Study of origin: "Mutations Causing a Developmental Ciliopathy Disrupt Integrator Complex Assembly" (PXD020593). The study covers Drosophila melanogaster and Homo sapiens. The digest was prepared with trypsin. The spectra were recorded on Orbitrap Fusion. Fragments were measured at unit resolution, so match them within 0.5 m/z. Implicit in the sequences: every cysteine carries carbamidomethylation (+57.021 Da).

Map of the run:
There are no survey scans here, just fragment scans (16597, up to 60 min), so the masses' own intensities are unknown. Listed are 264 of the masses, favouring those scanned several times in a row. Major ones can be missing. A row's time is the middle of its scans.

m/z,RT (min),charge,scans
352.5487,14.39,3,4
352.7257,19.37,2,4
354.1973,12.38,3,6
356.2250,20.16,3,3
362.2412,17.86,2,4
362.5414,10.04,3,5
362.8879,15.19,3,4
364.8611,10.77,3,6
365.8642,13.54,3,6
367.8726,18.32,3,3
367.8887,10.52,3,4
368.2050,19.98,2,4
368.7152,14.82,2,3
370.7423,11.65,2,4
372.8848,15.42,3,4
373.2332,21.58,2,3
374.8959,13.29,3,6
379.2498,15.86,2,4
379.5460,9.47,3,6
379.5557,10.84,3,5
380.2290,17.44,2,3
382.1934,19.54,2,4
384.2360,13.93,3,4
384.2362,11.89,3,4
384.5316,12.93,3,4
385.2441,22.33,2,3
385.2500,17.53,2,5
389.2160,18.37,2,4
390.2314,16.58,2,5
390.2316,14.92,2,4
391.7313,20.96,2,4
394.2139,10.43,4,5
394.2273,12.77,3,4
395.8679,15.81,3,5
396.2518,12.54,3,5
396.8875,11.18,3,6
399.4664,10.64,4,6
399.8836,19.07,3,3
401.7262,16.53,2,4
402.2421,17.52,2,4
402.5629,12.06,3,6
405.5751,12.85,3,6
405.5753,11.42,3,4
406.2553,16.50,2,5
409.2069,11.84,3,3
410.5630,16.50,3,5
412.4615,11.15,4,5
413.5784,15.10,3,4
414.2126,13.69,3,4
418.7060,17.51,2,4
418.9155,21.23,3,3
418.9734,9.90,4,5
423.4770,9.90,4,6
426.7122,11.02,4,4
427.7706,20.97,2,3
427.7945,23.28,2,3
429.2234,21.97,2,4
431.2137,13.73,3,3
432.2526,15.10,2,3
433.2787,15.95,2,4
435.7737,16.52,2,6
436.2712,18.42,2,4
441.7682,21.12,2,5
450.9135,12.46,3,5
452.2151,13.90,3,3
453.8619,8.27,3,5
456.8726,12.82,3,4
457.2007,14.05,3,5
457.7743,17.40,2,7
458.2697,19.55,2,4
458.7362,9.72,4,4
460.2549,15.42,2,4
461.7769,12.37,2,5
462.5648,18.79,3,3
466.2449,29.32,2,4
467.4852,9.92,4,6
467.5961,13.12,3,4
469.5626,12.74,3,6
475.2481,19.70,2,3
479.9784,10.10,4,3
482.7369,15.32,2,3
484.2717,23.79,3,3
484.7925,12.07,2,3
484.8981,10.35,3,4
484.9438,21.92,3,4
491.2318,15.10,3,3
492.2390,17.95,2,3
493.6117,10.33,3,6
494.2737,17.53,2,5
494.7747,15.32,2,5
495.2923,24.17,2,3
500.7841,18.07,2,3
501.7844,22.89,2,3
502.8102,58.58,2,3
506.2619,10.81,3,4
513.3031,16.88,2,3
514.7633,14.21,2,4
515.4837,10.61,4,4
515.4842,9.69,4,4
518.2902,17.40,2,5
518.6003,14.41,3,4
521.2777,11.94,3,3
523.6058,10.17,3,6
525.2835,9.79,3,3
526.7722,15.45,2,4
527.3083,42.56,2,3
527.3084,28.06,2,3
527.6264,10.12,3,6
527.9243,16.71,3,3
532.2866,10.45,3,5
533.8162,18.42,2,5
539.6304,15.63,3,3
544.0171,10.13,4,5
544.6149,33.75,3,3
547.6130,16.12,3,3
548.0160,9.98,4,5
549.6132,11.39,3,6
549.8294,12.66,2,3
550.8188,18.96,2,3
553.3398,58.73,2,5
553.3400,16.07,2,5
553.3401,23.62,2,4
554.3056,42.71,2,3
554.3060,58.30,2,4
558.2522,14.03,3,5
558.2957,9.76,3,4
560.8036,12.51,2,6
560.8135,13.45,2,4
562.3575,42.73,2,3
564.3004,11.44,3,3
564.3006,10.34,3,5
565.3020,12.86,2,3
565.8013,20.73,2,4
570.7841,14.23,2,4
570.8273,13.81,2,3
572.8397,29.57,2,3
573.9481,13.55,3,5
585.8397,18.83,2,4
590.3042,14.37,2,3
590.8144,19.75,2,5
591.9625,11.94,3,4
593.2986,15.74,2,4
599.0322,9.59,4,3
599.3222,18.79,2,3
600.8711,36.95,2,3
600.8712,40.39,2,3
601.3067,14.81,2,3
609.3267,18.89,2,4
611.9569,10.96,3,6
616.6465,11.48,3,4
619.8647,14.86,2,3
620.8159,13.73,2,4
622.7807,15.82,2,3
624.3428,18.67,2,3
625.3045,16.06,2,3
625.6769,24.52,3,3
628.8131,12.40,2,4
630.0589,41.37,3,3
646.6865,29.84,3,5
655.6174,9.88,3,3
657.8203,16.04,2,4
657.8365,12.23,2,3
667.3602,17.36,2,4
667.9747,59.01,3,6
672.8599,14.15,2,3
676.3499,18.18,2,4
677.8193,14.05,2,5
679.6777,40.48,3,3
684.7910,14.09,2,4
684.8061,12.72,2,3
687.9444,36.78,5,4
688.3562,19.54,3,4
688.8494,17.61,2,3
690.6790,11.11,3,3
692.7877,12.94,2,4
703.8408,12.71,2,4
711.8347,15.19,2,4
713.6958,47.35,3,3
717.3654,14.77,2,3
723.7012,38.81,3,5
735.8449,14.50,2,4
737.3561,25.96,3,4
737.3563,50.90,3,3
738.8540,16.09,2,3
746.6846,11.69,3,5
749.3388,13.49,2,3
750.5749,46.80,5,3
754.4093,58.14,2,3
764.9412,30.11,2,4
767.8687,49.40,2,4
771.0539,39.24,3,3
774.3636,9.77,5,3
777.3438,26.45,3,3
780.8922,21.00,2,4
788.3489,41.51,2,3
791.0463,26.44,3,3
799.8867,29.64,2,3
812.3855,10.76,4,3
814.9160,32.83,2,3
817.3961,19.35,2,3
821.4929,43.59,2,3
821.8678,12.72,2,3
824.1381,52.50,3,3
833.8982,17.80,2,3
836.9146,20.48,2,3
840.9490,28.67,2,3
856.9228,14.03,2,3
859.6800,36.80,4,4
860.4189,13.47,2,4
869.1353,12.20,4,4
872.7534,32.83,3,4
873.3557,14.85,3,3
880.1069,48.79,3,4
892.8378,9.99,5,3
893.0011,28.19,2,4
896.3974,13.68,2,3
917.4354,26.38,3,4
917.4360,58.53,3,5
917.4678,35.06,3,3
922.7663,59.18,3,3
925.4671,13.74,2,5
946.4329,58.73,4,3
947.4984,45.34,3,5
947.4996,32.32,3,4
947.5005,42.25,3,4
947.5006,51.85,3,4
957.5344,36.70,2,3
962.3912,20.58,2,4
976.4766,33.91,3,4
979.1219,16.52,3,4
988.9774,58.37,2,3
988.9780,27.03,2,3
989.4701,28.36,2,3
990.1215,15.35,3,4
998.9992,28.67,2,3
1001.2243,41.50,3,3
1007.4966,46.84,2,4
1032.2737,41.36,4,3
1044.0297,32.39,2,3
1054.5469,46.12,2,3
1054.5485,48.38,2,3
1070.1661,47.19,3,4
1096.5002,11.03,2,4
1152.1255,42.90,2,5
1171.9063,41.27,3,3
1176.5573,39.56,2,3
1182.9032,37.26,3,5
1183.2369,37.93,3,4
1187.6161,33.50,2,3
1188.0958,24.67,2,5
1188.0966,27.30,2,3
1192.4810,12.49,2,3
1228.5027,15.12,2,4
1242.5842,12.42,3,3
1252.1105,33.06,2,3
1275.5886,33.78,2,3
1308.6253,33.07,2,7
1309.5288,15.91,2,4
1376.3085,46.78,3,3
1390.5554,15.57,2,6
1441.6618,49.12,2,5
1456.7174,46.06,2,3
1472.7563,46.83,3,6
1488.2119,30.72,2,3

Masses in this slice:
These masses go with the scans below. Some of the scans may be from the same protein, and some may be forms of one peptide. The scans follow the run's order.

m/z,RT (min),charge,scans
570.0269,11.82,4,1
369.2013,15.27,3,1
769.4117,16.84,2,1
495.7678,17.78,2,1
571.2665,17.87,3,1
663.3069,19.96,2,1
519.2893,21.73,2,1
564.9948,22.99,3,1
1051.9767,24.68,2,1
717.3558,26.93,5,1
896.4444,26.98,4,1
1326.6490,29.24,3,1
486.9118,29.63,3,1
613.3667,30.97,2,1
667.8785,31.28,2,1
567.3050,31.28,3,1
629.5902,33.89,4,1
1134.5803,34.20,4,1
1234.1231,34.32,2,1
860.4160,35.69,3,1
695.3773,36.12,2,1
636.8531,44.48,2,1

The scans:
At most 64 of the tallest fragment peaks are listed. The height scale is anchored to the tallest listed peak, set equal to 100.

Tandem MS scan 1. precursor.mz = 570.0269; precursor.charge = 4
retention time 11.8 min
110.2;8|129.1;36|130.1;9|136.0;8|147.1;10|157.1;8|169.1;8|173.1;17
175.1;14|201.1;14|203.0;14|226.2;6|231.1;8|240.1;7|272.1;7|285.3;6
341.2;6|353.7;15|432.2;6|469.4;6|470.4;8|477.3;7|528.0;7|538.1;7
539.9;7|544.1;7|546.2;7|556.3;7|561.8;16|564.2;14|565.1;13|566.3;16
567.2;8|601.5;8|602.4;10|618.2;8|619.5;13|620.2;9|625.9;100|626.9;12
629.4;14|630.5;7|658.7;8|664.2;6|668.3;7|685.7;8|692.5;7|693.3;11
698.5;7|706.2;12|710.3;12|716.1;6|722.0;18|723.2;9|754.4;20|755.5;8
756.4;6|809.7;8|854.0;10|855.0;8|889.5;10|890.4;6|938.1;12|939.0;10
What each peak is: y1 = 175.1; y3 = 432.2; y4(2+) = 285.3; y5 = 706.2; y5(2+) = 353.7; y9(2+) = 629.4; y10(2+) = 685.7; y11(2+) = 754.4; y13(2+) = 854.0; y14(2+) = 889.5; y15(2+) = 938.1; y15(3+) = 625.9; y17(3+) = 693.3; y18(3+) = 722.0; b2 = 201.1; y1-H2O = 157.1; a2 = 173.1; immonium H = 110.2; immonium Y = 136.0
Interpretation: LSSDPAAQHIYICDHHKER
ID confidence: high
Runners-up: none
From: Histone deacetylase complex subunit SAP30 homolog (Sap30, Q9VXB3)

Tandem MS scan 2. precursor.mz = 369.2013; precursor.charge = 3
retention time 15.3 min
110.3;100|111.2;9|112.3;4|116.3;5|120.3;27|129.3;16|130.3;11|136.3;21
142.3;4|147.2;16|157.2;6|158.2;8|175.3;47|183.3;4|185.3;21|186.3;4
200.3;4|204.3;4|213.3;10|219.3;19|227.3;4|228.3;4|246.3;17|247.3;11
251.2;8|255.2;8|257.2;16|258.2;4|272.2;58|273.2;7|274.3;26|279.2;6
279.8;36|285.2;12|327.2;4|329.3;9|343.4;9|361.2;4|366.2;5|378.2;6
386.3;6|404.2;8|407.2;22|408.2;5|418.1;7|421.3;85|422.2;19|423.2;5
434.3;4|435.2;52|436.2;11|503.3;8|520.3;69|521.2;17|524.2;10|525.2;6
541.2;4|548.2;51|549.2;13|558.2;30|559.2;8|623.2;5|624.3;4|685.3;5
What each peak is: y1 = 175.3; y2 = 274.3; y3 = 421.3; y4 = 558.2; y4(2+) = 279.8; b2 = 272.2; b3 = 435.2; b4 = 548.2; b5 = 685.3; b5(2+) = 343.4; y2-NH3 = 257.2; y3-NH3 = 404.2; b2-NH3 = 255.2; a3 = 407.2; immonium H = 110.3; immonium F = 120.3; immonium Y = 136.3; y3 iso1 = 422.2; b3 iso1 = 436.2; b4 iso1 = 549.2; y4 iso1 = 559.2
Interpretation: RDYLHFVR
ID confidence: high
Runners-up: none
From: Small ribosomal subunit protein uS17 (RpS11, Q0E9B6)

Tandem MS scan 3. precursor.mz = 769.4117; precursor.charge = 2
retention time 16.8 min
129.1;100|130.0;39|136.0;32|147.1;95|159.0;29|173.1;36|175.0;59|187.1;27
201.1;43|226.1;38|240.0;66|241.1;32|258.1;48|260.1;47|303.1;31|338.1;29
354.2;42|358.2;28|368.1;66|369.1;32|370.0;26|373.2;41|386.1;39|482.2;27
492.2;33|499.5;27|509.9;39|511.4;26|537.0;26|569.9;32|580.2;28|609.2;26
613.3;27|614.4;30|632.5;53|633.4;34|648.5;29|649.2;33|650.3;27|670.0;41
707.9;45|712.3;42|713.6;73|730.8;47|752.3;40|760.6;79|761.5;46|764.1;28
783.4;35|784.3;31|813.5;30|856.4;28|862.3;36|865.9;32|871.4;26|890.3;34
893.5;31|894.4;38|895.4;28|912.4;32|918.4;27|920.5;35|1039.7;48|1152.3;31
What each peak is: y1 = 147.1; y2 = 260.1; y3 = 373.2; y6 = 712.3; y7 = 783.4; y9 = 1039.7; y10 = 1152.3; b2 = 258.1; b3 = 386.1; b4 = 499.5; y1-H2O = 129.1; b2-H2O = 240.0; b3-H2O = 368.1; b4-NH3 = 482.2; b5-H2O = 609.2; a3 = 358.2; prec-H2O(2+) = 760.6
Interpretation: EQQLQQAHAMLLK
ID confidence: high
Runners-up: none
From: Serine/threonine-protein kinase Tao (Tao, Q0KHQ5)

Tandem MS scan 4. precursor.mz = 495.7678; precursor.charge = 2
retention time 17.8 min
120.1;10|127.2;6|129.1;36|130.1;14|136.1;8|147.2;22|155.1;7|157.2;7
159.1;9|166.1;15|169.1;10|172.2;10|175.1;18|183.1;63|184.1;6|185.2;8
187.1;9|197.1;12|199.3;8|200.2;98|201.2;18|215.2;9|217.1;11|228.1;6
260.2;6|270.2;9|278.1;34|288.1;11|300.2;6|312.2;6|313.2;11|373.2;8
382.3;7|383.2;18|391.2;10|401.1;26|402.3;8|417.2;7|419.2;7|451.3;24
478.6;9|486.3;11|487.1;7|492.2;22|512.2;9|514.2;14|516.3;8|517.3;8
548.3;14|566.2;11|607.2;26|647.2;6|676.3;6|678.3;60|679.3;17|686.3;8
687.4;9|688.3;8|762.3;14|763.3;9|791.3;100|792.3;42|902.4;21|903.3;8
What each peak is: y1 = 147.2; y2 = 278.1; y3 = 391.2; y4 = 492.2; y5 = 607.2; y6 = 678.3; y7 = 791.3; b2 = 200.2; b3 = 313.2; y1-H2O = 129.1; y2-H2O = 260.2; y3-H2O = 373.2; y8-NH3 = 902.4; b2-NH3 = 183.1; a2 = 172.2; y6 iso1 = 679.3; y7 iso1 = 792.3; y8-NH3 iso1 = 903.3
Interpretation: AQLADTIMK
ID confidence: high
Runners-up: none
From: Histone deacetylase complex subunit SAP30 homolog (Sap30, Q9VXB3)

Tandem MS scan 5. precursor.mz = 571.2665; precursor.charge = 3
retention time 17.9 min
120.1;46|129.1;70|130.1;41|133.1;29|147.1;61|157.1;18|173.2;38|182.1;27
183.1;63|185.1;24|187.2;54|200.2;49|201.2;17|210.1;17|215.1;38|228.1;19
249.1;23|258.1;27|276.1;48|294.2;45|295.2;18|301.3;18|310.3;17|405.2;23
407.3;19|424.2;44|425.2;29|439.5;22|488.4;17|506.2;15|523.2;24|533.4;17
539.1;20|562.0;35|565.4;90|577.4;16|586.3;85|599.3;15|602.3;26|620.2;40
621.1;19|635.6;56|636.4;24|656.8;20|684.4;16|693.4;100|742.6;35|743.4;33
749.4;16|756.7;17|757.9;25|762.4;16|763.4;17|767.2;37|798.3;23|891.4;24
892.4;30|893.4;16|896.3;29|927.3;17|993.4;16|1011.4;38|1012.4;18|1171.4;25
What each peak is: y1 = 147.1; y2 = 276.1; y3 = 405.2; y4 = 533.4; y5 = 620.2; y6 = 767.2; y7 = 896.3; y8 = 1011.4; y8(2+) = 506.2; y9 = 1171.4; y9(2+) = 586.3; y10(2+) = 635.6; y11(2+) = 693.4; y12(2+) = 742.6; b2 = 228.1; y1-H2O = 129.1; y2-H2O = 258.1; y5-H2O = 602.3; y8-H2O = 993.4; b2-H2O = 210.1; b5-H2O = 523.2; b7-H2O = 798.3; b8-H2O = 927.3; a2 = 200.2; y10(3+) or b4-H2O = 424.2; prec-H2O(3+) = 565.4; immonium F = 120.1; y5 iso1 = 621.1; y8 iso1 = 1012.4
Interpretation: QVVDVCDEFSKEEK
ID confidence: high
Runners-up: none
From: ATP-dependent RNA helicase p62 (Rm62, P19109)

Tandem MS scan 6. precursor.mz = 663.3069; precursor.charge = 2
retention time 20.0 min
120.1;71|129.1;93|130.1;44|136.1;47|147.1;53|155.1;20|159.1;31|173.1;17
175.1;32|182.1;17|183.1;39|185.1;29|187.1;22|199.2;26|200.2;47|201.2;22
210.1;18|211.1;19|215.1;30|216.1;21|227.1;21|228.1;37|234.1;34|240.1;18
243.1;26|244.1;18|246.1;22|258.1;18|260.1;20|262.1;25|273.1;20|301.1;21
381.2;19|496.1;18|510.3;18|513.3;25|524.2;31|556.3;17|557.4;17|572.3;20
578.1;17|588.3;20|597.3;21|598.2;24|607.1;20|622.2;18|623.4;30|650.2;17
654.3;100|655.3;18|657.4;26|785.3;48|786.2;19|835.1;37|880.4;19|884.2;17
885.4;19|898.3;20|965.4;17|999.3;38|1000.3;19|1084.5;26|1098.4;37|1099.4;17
Compared with scan 5, the neutral mass is about 386.18 Da lighter. The peaks in common include that scan's b2 and y1. Moved by the same mass: that scan's y5 to 234.1 (y2 here), y6 to 381.2 (y3 here), y7 to 510.3 (y4 here), y9 to 785.3 (y6 here).
What each peak is: y1 = 147.1; y2 = 234.1; y3 = 381.2; y4 = 510.3; y6 = 785.3; y7 = 884.2; y8 = 999.3; y9 = 1098.4; b2 = 228.1; y1-H2O = 129.1; b2-H2O = 210.1; b2-NH3 = 211.1; b5-NH3 = 524.2; a2 = 200.2; a5 = 513.3; prec-H2O(2+) = 654.3; immonium F = 120.1; y6 iso1 = 786.2; y8 iso1 = 1000.3; y9 iso1 = 1099.4
Interpretation: QVVDVCDEFSK
ID confidence: high
Runners-up: none
From: ATP-dependent RNA helicase p62 (Rm62, P19109)

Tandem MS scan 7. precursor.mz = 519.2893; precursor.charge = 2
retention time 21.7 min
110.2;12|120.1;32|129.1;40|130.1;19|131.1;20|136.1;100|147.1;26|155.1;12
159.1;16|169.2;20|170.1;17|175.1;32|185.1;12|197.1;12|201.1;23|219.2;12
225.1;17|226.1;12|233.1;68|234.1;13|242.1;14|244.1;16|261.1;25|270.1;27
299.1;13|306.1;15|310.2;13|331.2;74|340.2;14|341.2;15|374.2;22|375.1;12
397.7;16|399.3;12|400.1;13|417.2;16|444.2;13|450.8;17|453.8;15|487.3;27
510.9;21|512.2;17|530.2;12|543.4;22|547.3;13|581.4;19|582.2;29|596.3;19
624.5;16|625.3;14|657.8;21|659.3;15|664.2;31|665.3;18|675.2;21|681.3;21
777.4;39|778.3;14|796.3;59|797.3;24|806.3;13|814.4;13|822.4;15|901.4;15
What each peak is: y1 = 147.1; y2 = 234.1; y3 = 331.2; y4 = 444.2; y6 = 664.2; y7 = 777.4; b2 = 261.1; b3 = 374.2; y1-H2O = 129.1; a1 = 120.1; a2 = 233.1; immonium Y = 136.1; y6 iso1 = 665.3; y7 iso1 = 778.3
Interpretation: M(ox)LLGYLPSK
ID confidence: high
Runners-up: none
From: PCI domain-containing protein 2 homolog (PCID2, Q9VTL1)

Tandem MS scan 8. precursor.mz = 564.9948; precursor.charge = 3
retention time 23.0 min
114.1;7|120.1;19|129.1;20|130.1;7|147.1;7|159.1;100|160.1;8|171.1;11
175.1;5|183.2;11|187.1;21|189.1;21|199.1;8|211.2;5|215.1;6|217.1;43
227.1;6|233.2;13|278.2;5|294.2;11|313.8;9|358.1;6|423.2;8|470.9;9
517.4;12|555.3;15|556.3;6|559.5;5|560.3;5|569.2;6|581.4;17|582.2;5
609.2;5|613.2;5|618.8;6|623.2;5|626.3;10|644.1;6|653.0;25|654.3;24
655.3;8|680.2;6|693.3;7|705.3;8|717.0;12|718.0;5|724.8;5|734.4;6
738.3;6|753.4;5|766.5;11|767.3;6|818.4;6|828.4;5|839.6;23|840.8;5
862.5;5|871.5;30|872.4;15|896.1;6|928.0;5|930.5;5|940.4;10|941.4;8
What each peak is: y1 = 147.1; y5 = 555.3; y6 = 654.3; y7 = 753.4; y12(2+) = 653.0; y13(2+) = 717.0; b8 = 940.4; b8(2+) = 470.9; b11(2+) = 613.2; y1-H2O = 129.1; a2 = 233.2; immonium F = 120.1; y5 iso1 = 556.3; y6 iso1 = 655.3
Interpretation: FLKPPLDEVVSAHLK
ID confidence: high
Runners-up: none
From: PCI domain-containing protein 2 homolog (PCID2, Q9VTL1)

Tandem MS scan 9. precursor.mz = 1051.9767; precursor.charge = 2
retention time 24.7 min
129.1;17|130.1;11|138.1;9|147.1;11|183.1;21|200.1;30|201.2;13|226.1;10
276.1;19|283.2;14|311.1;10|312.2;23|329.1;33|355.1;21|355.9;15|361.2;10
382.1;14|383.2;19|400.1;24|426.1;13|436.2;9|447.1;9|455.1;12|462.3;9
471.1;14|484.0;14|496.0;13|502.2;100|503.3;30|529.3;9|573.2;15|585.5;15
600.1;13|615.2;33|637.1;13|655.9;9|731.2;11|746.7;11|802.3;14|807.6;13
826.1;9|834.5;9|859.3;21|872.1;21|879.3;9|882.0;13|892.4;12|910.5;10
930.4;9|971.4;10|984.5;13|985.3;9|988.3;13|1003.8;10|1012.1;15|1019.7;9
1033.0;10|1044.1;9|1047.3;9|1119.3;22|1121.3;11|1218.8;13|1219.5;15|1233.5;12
What each peak is: y1 = 147.1; y2 = 276.1; y4 = 502.2; y5 = 615.2; y7 = 859.3; y8 = 988.3; y9 = 1119.3; b2 = 200.1; b3 = 329.1; b4 = 400.1; b5 = 471.1; b6 = 600.1; b10 = 984.5; y1-H2O = 129.1; y8-NH3 = 971.4; b2-NH3 = 183.1; b3-H2O = 311.1; b4-H2O = 382.1; b4-NH3 = 383.2; y4 iso1 = 503.3; b10 iso1 = 985.3
Interpretation: AQEAAEEAALMEEDLPEEK
ID confidence: high
Runners-up: none
From: Probable ribosome biogenesis protein RLP24 (RpL24-like, Q9VGN9)

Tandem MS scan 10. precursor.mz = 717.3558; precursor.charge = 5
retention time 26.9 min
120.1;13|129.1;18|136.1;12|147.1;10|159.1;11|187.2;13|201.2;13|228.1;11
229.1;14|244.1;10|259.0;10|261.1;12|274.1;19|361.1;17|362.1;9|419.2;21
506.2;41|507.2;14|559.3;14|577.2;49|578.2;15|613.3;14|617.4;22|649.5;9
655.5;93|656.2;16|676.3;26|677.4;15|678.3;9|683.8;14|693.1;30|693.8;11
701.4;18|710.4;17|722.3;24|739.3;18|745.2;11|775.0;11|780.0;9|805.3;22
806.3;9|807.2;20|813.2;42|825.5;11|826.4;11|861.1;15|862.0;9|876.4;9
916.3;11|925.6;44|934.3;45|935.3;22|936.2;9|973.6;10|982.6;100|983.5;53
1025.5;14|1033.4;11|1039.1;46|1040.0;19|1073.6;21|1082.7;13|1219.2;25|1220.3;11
What each peak is: y1 = 147.1; y2 = 261.1; y3 = 362.1; y4 = 419.2; y5 = 506.2; y6 = 577.2; y7 = 676.3; y8 = 805.3; y9 = 934.3; y10 = 1033.4; y14(2+) = 710.4; b12(2+) = 701.4; b14(2+) = 825.5; b15(2+) = 861.1; b16(2+) = 925.6; b17(2+) = 982.6; b17(3+) = 655.5; b18(2+) = 1039.1; b22(2+) = 1219.2; b22(3+) = 813.2; y2-NH3 = 244.1; b17-H2O(2+) = 973.6; b19-H2O(2+) = 1073.6; a2 = 187.2; b13(2+) or b21(3+) = 775.0; b19(2+) or y21-H2O(2+) = 1082.7; immonium F = 120.1; y5 iso1 = 507.2; y6 iso1 = 578.2; y7 iso1 = 677.4; y8 iso1 = 806.3; y9 iso1 = 935.3
Interpretation: TLHCRPIASLDHFTAENLSSADLVEEVASGTNK
ID confidence: high
Runners-up: none
From: T-complex protein 1 subunit delta (CCT4, Q9VK69)

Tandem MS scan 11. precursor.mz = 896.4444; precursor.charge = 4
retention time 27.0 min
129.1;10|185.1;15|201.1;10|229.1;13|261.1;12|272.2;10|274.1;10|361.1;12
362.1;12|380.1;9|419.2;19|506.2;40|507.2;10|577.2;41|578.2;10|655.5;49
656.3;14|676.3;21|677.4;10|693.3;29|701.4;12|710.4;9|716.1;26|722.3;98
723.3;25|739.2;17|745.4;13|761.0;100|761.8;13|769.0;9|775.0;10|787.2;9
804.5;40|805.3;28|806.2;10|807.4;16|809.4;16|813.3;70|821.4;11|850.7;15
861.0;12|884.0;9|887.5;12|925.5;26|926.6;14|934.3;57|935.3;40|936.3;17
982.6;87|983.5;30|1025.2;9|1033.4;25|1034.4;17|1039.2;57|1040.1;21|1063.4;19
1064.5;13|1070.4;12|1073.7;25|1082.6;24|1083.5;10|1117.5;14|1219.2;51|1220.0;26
The same neutral mass as scan 10, in a different charge state and at about the same time. The peaks in common include scan 10's y4, y5, y6, y7, y8, y9, y10 and y14(2+).
What each peak is: y2 = 261.1; y3 = 362.1; y4 = 419.2; y5 = 506.2; y6 = 577.2; y7 = 676.3; y8 = 805.3; y9 = 934.3; y10 = 1033.4; y14(2+) = 710.4; b12(2+) = 701.4; b15(2+) = 861.0; b16(2+) = 925.5; b17(2+) = 982.6; b17(3+) = 655.5; b18(2+) = 1039.2; b19(3+) = 722.3; b22(2+) = 1219.2; b22(3+) = 813.3; b24(3+) = 884.0; b19-H2O(2+) = 1073.7; b13(2+) or b21(3+) = 775.0; b19(2+) or y21-H2O(2+) = 1082.6; y5 iso1 = 507.2; y6 iso1 = 578.2; y7 iso1 = 677.4; y8 iso1 = 806.2; y9 iso1 = 935.3; y10 iso1 = 1034.4
Interpretation: TLHCRPIASLDHFTAENLSSADLVEEVASGTNK
ID confidence: high
Runners-up: none
From: T-complex protein 1 subunit delta (CCT4, Q9VK69)

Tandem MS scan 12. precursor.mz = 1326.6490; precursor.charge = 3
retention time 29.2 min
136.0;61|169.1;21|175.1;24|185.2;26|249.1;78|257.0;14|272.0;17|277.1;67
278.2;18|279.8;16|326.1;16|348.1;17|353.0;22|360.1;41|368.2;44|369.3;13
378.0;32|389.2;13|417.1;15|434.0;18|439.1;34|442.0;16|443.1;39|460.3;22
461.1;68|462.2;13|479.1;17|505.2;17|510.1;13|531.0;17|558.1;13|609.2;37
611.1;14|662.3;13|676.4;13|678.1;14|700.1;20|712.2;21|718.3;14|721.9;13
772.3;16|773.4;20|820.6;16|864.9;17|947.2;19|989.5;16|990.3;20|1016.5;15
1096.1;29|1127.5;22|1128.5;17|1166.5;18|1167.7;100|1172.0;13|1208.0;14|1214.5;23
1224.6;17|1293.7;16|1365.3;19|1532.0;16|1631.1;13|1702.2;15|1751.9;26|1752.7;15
What each peak is: y1 = 175.1; y3 = 389.2; y4 = 460.3; y9 = 989.5; y15(2+) = 820.6; y21(2+) = 1127.5; y25(2+) = 1293.7; y32(2+) = 1631.1; y34(2+) = 1702.2; y35(3+) = 1167.7; b2 = 277.1; b3 = 378.0; b4 = 479.1; b7 = 718.3; y4-NH3 = 443.1; y11-NH3 = 1224.6; b3-H2O = 360.1; b4-H2O = 461.1; a2 = 249.1; immonium Y = 136.0; b4-H2O iso1 = 462.2
Interpretation: YLTTPAAQAAVYAASSASSQQAISNAVNDHGPNNFATIR
ID confidence: fairly high
Runners-up: none
From: Serine/threonine-protein kinase Tao (Tao, Q0KHQ5)

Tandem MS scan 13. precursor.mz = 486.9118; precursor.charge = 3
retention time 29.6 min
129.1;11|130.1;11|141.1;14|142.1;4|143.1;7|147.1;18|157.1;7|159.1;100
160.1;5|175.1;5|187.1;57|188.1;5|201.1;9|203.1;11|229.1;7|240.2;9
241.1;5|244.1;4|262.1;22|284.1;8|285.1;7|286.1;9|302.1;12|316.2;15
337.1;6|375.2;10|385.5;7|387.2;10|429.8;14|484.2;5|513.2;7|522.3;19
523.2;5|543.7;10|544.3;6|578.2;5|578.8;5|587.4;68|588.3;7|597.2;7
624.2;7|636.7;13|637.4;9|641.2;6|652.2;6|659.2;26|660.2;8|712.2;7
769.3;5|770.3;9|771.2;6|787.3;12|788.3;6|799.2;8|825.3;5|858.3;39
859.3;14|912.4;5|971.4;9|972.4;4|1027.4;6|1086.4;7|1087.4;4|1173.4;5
What each peak is: y1 = 147.1; y2 = 262.1; y3 = 375.2; y4 = 522.3; y5 = 659.2; y6 = 787.3; y7 = 858.3; y7(2+) = 429.8; y8 = 971.4; y9 = 1086.4; y9(2+) = 543.7; y10 = 1173.4; y10(2+) = 587.4; y11(2+) = 636.7; b2 = 187.1; b3 = 286.1; y1-H2O = 129.1; y1-NH3 = 130.1; y2-H2O = 244.1; y5-H2O = 641.2; y6-NH3 = 770.3; a2 = 159.1; y4 iso1 = 523.2; y5 iso1 = 660.2; y6-NH3 iso1 = 771.2; y6 iso1 = 788.3; y7 iso1 = 859.3; y8 iso1 = 972.4; y9 iso1 = 1087.4
Interpretation: DAVSDLAQHFLDK
ID confidence: high
Runners-up: none
From: T-complex protein 1 subunit delta (CCT4, Q9VK69)

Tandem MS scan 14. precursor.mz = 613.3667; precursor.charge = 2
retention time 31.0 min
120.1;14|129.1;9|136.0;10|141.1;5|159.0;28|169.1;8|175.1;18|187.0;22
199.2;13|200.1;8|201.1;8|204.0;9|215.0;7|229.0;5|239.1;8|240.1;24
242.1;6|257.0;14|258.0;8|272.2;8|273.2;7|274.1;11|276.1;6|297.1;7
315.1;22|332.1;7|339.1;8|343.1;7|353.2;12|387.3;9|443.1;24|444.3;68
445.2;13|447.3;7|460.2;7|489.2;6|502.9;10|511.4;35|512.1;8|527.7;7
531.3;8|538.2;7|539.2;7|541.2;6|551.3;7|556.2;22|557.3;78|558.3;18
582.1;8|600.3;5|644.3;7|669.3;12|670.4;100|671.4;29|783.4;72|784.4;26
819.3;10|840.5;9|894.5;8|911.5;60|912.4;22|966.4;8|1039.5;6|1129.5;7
What each peak is: y1 = 175.1; y2 = 274.1; y3 = 387.3; y4 = 444.3; y5 = 557.3; y6 = 670.4; y7 = 783.4; y8 = 911.5; y9 = 1039.5; b2 = 187.0; b3 = 315.1; b4 = 443.1; b5 = 556.2; b6 = 669.3; y2-NH3 = 257.0; y8-NH3 = 894.5; b2-H2O = 169.1; b3-H2O = 297.1; b5-H2O = 538.2; a2 = 159.0; y4 iso1 = 445.2; y5 iso1 = 558.3; y6 iso1 = 671.4; y7 iso1 = 784.4; y8 iso1 = 912.4
Interpretation: DAQQLIIGLVR
ID confidence: high
Runners-up: none
From: Gamma-tubulin complex component (Q5BIB1)

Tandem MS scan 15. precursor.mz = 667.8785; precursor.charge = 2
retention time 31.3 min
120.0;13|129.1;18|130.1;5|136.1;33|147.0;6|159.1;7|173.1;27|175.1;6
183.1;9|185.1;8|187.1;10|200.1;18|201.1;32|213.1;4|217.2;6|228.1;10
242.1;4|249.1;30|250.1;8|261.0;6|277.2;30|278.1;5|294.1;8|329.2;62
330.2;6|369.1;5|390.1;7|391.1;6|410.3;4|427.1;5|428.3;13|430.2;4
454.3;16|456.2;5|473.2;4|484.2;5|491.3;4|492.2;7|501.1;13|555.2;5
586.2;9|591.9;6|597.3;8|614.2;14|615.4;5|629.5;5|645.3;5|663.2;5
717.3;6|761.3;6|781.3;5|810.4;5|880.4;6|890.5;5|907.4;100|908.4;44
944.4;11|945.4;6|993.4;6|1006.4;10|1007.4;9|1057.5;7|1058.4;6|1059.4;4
What each peak is: y1 = 147.0; y2 = 294.1; y7 = 810.4; y8 = 907.4; y8(2+) = 454.3; y9 = 1006.4; b2 = 201.1; b3 = 329.2; b4 = 428.3; y1-H2O = 129.1; y2-NH3 = 277.2; y6-H2O = 645.3; y8-NH3 = 890.5; b2-H2O = 183.1; b4-H2O = 410.3; a2 = 173.1; immonium F = 120.0; y8 iso1 = 908.4
Interpretation: SLQVPFANAIFK
ID confidence: high
Runners-up: none
From: HECT and RLD domain containing E3 ubiquitin ligase 4, isoform C (Herc4, E8NHA2)

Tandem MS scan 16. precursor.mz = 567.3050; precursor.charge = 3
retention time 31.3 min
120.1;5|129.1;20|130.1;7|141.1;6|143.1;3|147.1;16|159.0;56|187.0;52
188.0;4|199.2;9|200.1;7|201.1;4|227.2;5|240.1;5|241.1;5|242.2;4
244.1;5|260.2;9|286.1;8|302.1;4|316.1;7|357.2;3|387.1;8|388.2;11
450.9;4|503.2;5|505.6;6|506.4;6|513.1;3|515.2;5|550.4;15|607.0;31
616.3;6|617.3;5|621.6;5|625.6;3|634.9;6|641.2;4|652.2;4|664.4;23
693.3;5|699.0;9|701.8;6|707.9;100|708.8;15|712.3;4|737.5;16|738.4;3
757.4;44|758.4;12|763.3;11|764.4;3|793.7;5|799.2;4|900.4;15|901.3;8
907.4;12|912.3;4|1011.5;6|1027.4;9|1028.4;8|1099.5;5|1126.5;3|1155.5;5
Relative to scan 13, this peptide measures about 241.18 Da heavier. Shared peaks include scan 13's b2, b3 and y1. Moved by the same mass: that scan's y2 to 503.2 (y4 here), y3 to 616.3 (y5 here), y4 to 763.3 (y6 here), y5 to 900.4 (y7 here), y7 to 1099.5 (y9 here).
What each peak is: y1 = 147.1; y2 = 260.2; y3 = 388.2; y4 = 503.2; y5 = 616.3; y6 = 763.3; y7 = 900.4; y7(2+) = 450.9; y9 = 1099.5; y9(2+) = 550.4; y10(2+) = 607.0; y11(2+) = 664.4; y12(2+) = 707.9; y13(2+) = 757.4; b2 = 187.0; b3 = 286.1; y1-H2O = 129.1; y12-H2O(2+) = 699.0; a2 = 159.0; immonium F = 120.1; y6 iso1 = 764.4; y7 iso1 = 901.3
Interpretation: DAVSDLAQHFLDKIK
ID confidence: high
Runners-up: none
From: T-complex protein 1 subunit delta (CCT4, Q9VK69)

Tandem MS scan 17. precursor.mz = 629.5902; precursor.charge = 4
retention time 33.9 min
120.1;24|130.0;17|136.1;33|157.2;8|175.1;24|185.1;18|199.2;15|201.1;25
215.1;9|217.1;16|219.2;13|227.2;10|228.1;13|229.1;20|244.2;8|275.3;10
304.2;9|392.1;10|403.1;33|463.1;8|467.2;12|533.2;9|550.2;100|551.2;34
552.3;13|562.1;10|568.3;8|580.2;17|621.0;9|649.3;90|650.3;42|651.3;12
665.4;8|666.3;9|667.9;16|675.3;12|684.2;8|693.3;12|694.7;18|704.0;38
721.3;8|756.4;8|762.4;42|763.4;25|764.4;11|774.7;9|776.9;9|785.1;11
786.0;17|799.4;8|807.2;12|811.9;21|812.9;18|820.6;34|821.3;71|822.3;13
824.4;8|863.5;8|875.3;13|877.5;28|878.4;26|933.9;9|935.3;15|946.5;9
What each peak is: y1 = 175.1; y2 = 304.2; y3 = 403.1; y4 = 550.2; y5 = 649.3; y6 = 762.4; y7 = 875.3; y8 = 946.5; y10(2+) = 621.0; b4 = 467.2; b5 = 580.2; b6 = 693.3; b7 = 821.3; b8 = 935.3; b12(2+) = 704.0; b14(2+) = 820.6; b15(2+) = 877.5; b16(2+) = 933.9; y4-NH3 = 533.2; b6-H2O = 675.3; b12-H2O(2+) = 694.7; b14-H2O(2+) = 811.9; a2 = 215.1; a6 = 665.4; immonium F = 120.1; immonium Y = 136.1; y4 iso1 = 551.2; y5 iso1 = 650.3; y6 iso1 = 763.4; b7 iso1 = 822.3
Interpretation: EISHILQNKDPMYALLVFVER
ID confidence: high
Runners-up: none
From: Gamma-tubulin complex component (Q5BIB1)

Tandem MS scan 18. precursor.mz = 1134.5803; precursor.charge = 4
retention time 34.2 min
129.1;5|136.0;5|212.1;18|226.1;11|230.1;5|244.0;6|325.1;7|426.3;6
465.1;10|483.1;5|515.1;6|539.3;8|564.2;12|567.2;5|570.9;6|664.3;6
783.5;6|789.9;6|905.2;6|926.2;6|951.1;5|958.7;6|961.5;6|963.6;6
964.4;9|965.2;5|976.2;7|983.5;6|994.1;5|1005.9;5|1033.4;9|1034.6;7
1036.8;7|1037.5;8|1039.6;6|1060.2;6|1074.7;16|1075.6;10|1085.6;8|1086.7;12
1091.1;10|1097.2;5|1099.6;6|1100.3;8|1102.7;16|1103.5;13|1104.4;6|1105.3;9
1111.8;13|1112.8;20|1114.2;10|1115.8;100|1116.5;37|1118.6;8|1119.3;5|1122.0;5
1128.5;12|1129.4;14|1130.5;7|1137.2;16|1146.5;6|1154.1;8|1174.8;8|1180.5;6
What each peak is: no ion series assigned
Interpretation: no reliable match

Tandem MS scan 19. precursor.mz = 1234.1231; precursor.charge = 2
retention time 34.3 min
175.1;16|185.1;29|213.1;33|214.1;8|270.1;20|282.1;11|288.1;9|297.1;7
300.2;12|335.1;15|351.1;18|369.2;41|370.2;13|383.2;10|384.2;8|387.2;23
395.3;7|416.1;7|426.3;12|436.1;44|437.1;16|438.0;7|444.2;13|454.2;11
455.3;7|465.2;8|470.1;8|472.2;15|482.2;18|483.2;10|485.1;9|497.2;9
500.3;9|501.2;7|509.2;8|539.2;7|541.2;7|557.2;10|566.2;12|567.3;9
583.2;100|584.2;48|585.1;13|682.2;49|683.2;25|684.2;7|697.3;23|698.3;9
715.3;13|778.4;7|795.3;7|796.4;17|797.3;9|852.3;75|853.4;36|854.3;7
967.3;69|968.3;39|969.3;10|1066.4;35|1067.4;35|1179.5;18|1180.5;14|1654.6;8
What each peak is: y1 = 175.1; y2 = 335.1; y3 = 436.1; y4 = 583.2; y5 = 682.2; y6 = 795.3; y7 = 852.3; y8 = 967.3; y9 = 1066.4; y10 = 1179.5; b2 = 213.1; b3 = 300.2; b4 = 387.2; b5 = 500.3; b6 = 557.2; b8 = 715.3; y4-NH3 = 566.2; y6-NH3 = 778.4; b3-H2O = 282.1; b4-H2O = 369.2; b5-H2O = 482.2; b6-H2O = 539.2; b8-H2O = 697.3; b9-H2O = 796.4; b17-H2O = 1654.6; a2 = 185.1; a5 = 472.2; b4-H2O iso1 = 370.2; y3 iso1 = 437.1; y4 iso1 = 584.2; y5 iso1 = 683.2; b8-H2O iso1 = 698.3; b9-H2O iso1 = 797.3; y7 iso1 = 853.4; y8 iso1 = 968.3; y10 iso1 = 1180.5
Interpretation: VISSLGGTVEDTELVDGLVFTCR
ID confidence: high
Runners-up: none
From: T-complex protein 1 subunit delta (CCT4, Q9VK69)

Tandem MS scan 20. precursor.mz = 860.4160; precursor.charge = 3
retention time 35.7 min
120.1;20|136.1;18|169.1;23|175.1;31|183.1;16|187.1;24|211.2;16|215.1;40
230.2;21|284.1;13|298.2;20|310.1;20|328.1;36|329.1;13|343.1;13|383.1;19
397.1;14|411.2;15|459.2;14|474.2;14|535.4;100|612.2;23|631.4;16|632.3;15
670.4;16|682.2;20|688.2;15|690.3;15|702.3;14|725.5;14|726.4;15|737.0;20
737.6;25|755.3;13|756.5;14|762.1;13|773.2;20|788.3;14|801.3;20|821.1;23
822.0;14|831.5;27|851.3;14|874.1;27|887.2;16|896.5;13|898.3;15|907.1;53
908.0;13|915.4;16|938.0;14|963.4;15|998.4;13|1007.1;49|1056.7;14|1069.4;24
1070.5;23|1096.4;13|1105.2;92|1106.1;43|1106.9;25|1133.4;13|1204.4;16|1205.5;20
What each peak is: y2 = 310.1; y3 = 397.1; y5 = 612.2; y7 = 887.2; y9 = 1133.4; y10 = 1204.4; y14(2+) = 831.5; b2 = 215.1; b3 = 328.1; b7 = 755.3; b12(2+) = 688.2; a2 = 187.1; immonium F = 120.1; immonium Y = 136.1
Interpretation: LTLLGEQYEQSIADMFQSQSYK
ID confidence: high
Runners-up: none
From: Serine/threonine-protein kinase Tao (Tao, Q0KHQ5)

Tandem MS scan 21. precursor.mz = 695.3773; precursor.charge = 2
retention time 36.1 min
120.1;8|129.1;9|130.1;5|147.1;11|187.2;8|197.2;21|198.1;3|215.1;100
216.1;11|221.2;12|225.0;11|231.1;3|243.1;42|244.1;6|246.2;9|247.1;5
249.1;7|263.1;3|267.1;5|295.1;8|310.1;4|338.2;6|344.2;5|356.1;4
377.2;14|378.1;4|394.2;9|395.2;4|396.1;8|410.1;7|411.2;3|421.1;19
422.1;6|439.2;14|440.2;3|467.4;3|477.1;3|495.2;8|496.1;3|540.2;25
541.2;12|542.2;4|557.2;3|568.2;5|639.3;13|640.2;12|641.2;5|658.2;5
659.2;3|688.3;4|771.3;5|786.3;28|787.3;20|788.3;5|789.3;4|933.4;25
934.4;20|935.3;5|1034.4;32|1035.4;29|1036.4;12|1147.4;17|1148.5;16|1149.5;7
What each peak is: y1 = 147.1; y2 = 246.2; y3 = 377.2; y4 = 540.2; y5 = 639.3; y6 = 786.3; y6(2+) = 394.2; y7 = 933.4; y7(2+) = 467.4; y8 = 1034.4; y9 = 1147.4; b2 = 243.1; b3 = 356.1; y1-H2O = 129.1; b2-H2O = 225.0; b3-H2O = 338.2; b4-H2O = 439.2; a2 = 215.1; immonium F = 120.1; y3 iso1 = 378.1
Interpretation: EIITFFVYMVK
ID confidence: high
Runners-up: none
From: Histone deacetylase complex subunit SAP30 homolog (Sap30, Q9VXB3)

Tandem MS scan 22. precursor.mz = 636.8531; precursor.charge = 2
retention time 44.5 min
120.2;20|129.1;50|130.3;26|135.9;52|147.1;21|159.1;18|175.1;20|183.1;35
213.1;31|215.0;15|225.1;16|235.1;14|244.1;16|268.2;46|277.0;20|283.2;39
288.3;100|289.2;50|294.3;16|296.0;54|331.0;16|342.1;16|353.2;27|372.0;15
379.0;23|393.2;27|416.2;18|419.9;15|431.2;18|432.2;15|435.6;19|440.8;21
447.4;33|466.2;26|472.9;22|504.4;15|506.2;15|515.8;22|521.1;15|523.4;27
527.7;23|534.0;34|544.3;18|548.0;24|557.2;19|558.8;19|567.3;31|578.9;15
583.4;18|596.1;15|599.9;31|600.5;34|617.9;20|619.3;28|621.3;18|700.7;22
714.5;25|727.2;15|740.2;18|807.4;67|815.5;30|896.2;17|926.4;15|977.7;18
What each peak is: y1 = 147.1; y3 = 393.2; y4 = 506.2; y5 = 621.3; y6 = 807.4; b2 = 225.1; b3 = 296.0; b4 = 353.2; b5 = 466.2; y1-H2O = 129.1; a3 = 268.2; immonium F = 120.2; immonium W = 159.1
Interpretation: (pyro)-QLAGLWDLFVK
ID confidence: fairly high
Runners-up: none
From: Smr domain-containing protein (Dmel\CG7139, Q9XZ11)

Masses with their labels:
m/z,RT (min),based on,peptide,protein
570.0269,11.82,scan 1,LSSDPAAQHIYICDHHKER,Sap30
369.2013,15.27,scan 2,RDYLHFVR,RpS11
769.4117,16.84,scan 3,EQQLQQAHAMLLK,Tao
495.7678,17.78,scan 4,AQLADTIMK,Sap30
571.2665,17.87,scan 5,QVVDVCDEFSKEEK,Rm62
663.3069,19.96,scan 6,QVVDVCDEFSK,Rm62
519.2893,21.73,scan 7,M(ox)LLGYLPSK,PCID2
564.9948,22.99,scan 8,FLKPPLDEVVSAHLK,PCID2
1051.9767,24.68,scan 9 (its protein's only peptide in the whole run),AQEAAEEAALMEEDLPEEK,RpL24-like (rests on one peptide)
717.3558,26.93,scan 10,TLHCRPIASLDHFTAENLSSADLVEEVASGTNK,CCT4
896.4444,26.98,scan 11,TLHCRPIASLDHFTAENLSSADLVEEVASGTNK,CCT4
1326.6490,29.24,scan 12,YLTTPAAQAAVYAASSASSQQAISNAVNDHGPNNFATIR,Tao
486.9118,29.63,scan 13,DAVSDLAQHFLDK,CCT4
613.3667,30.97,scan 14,DAQQLIIGLVR,Gamma-tubulin complex component (Q5BIB1)
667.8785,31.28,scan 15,SLQVPFANAIFK,Herc4
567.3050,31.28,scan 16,DAVSDLAQHFLDKIK,CCT4
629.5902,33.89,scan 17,EISHILQNKDPMYALLVFVER,Gamma-tubulin complex component (Q5BIB1)
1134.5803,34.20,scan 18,unknown,-
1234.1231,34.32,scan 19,VISSLGGTVEDTELVDGLVFTCR,CCT4
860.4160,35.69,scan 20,LTLLGEQYEQSIADMFQSQSYK,Tao
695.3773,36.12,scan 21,EIITFFVYMVK,Sap30
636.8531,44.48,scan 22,(pyro)-QLAGLWDLFVK,Smr domain-containing protein (Q9XZ11)

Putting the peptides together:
- Scans 1, 4 and 21: 3 peptides of Histone deacetylase complex subunit SAP30 homolog (Sap30, Q9VXB3). These scans cover residues 53-71, 127-135 and 146-156 of its 173 residues.
- Scans 3, 12 and 20: 3 peptides of Serine/threonine-protein kinase Tao (Tao, Q0KHQ5). These scans cover residues 516-554, 753-765 and 879-900 of its 1039 residues.
- Scans 5 and 6: 2 peptides of ATP-dependent RNA helicase p62 (Rm62, P19109). These scans cover residues 502-515 of its 719 residues.
- Scans 7 and 8: 2 peptides of PCI domain-containing protein 2 homolog (PCID2, Q9VTL1). These scans cover residues 52-66 and 258-266 of its 395 residues.
- Scans 10, 11, 13, 16 and 19: 4 peptides of T-complex protein 1 subunit delta (CCT4, Q9VK69). These scans cover residues 203-225, 301-315 and 333-365 of its 533 residues.
- Scans 14 and 17: 2 peptides of Gamma-tubulin complex component (Q5BIB1). These scans cover residues 64-84 and 433-443 of its 833 residues.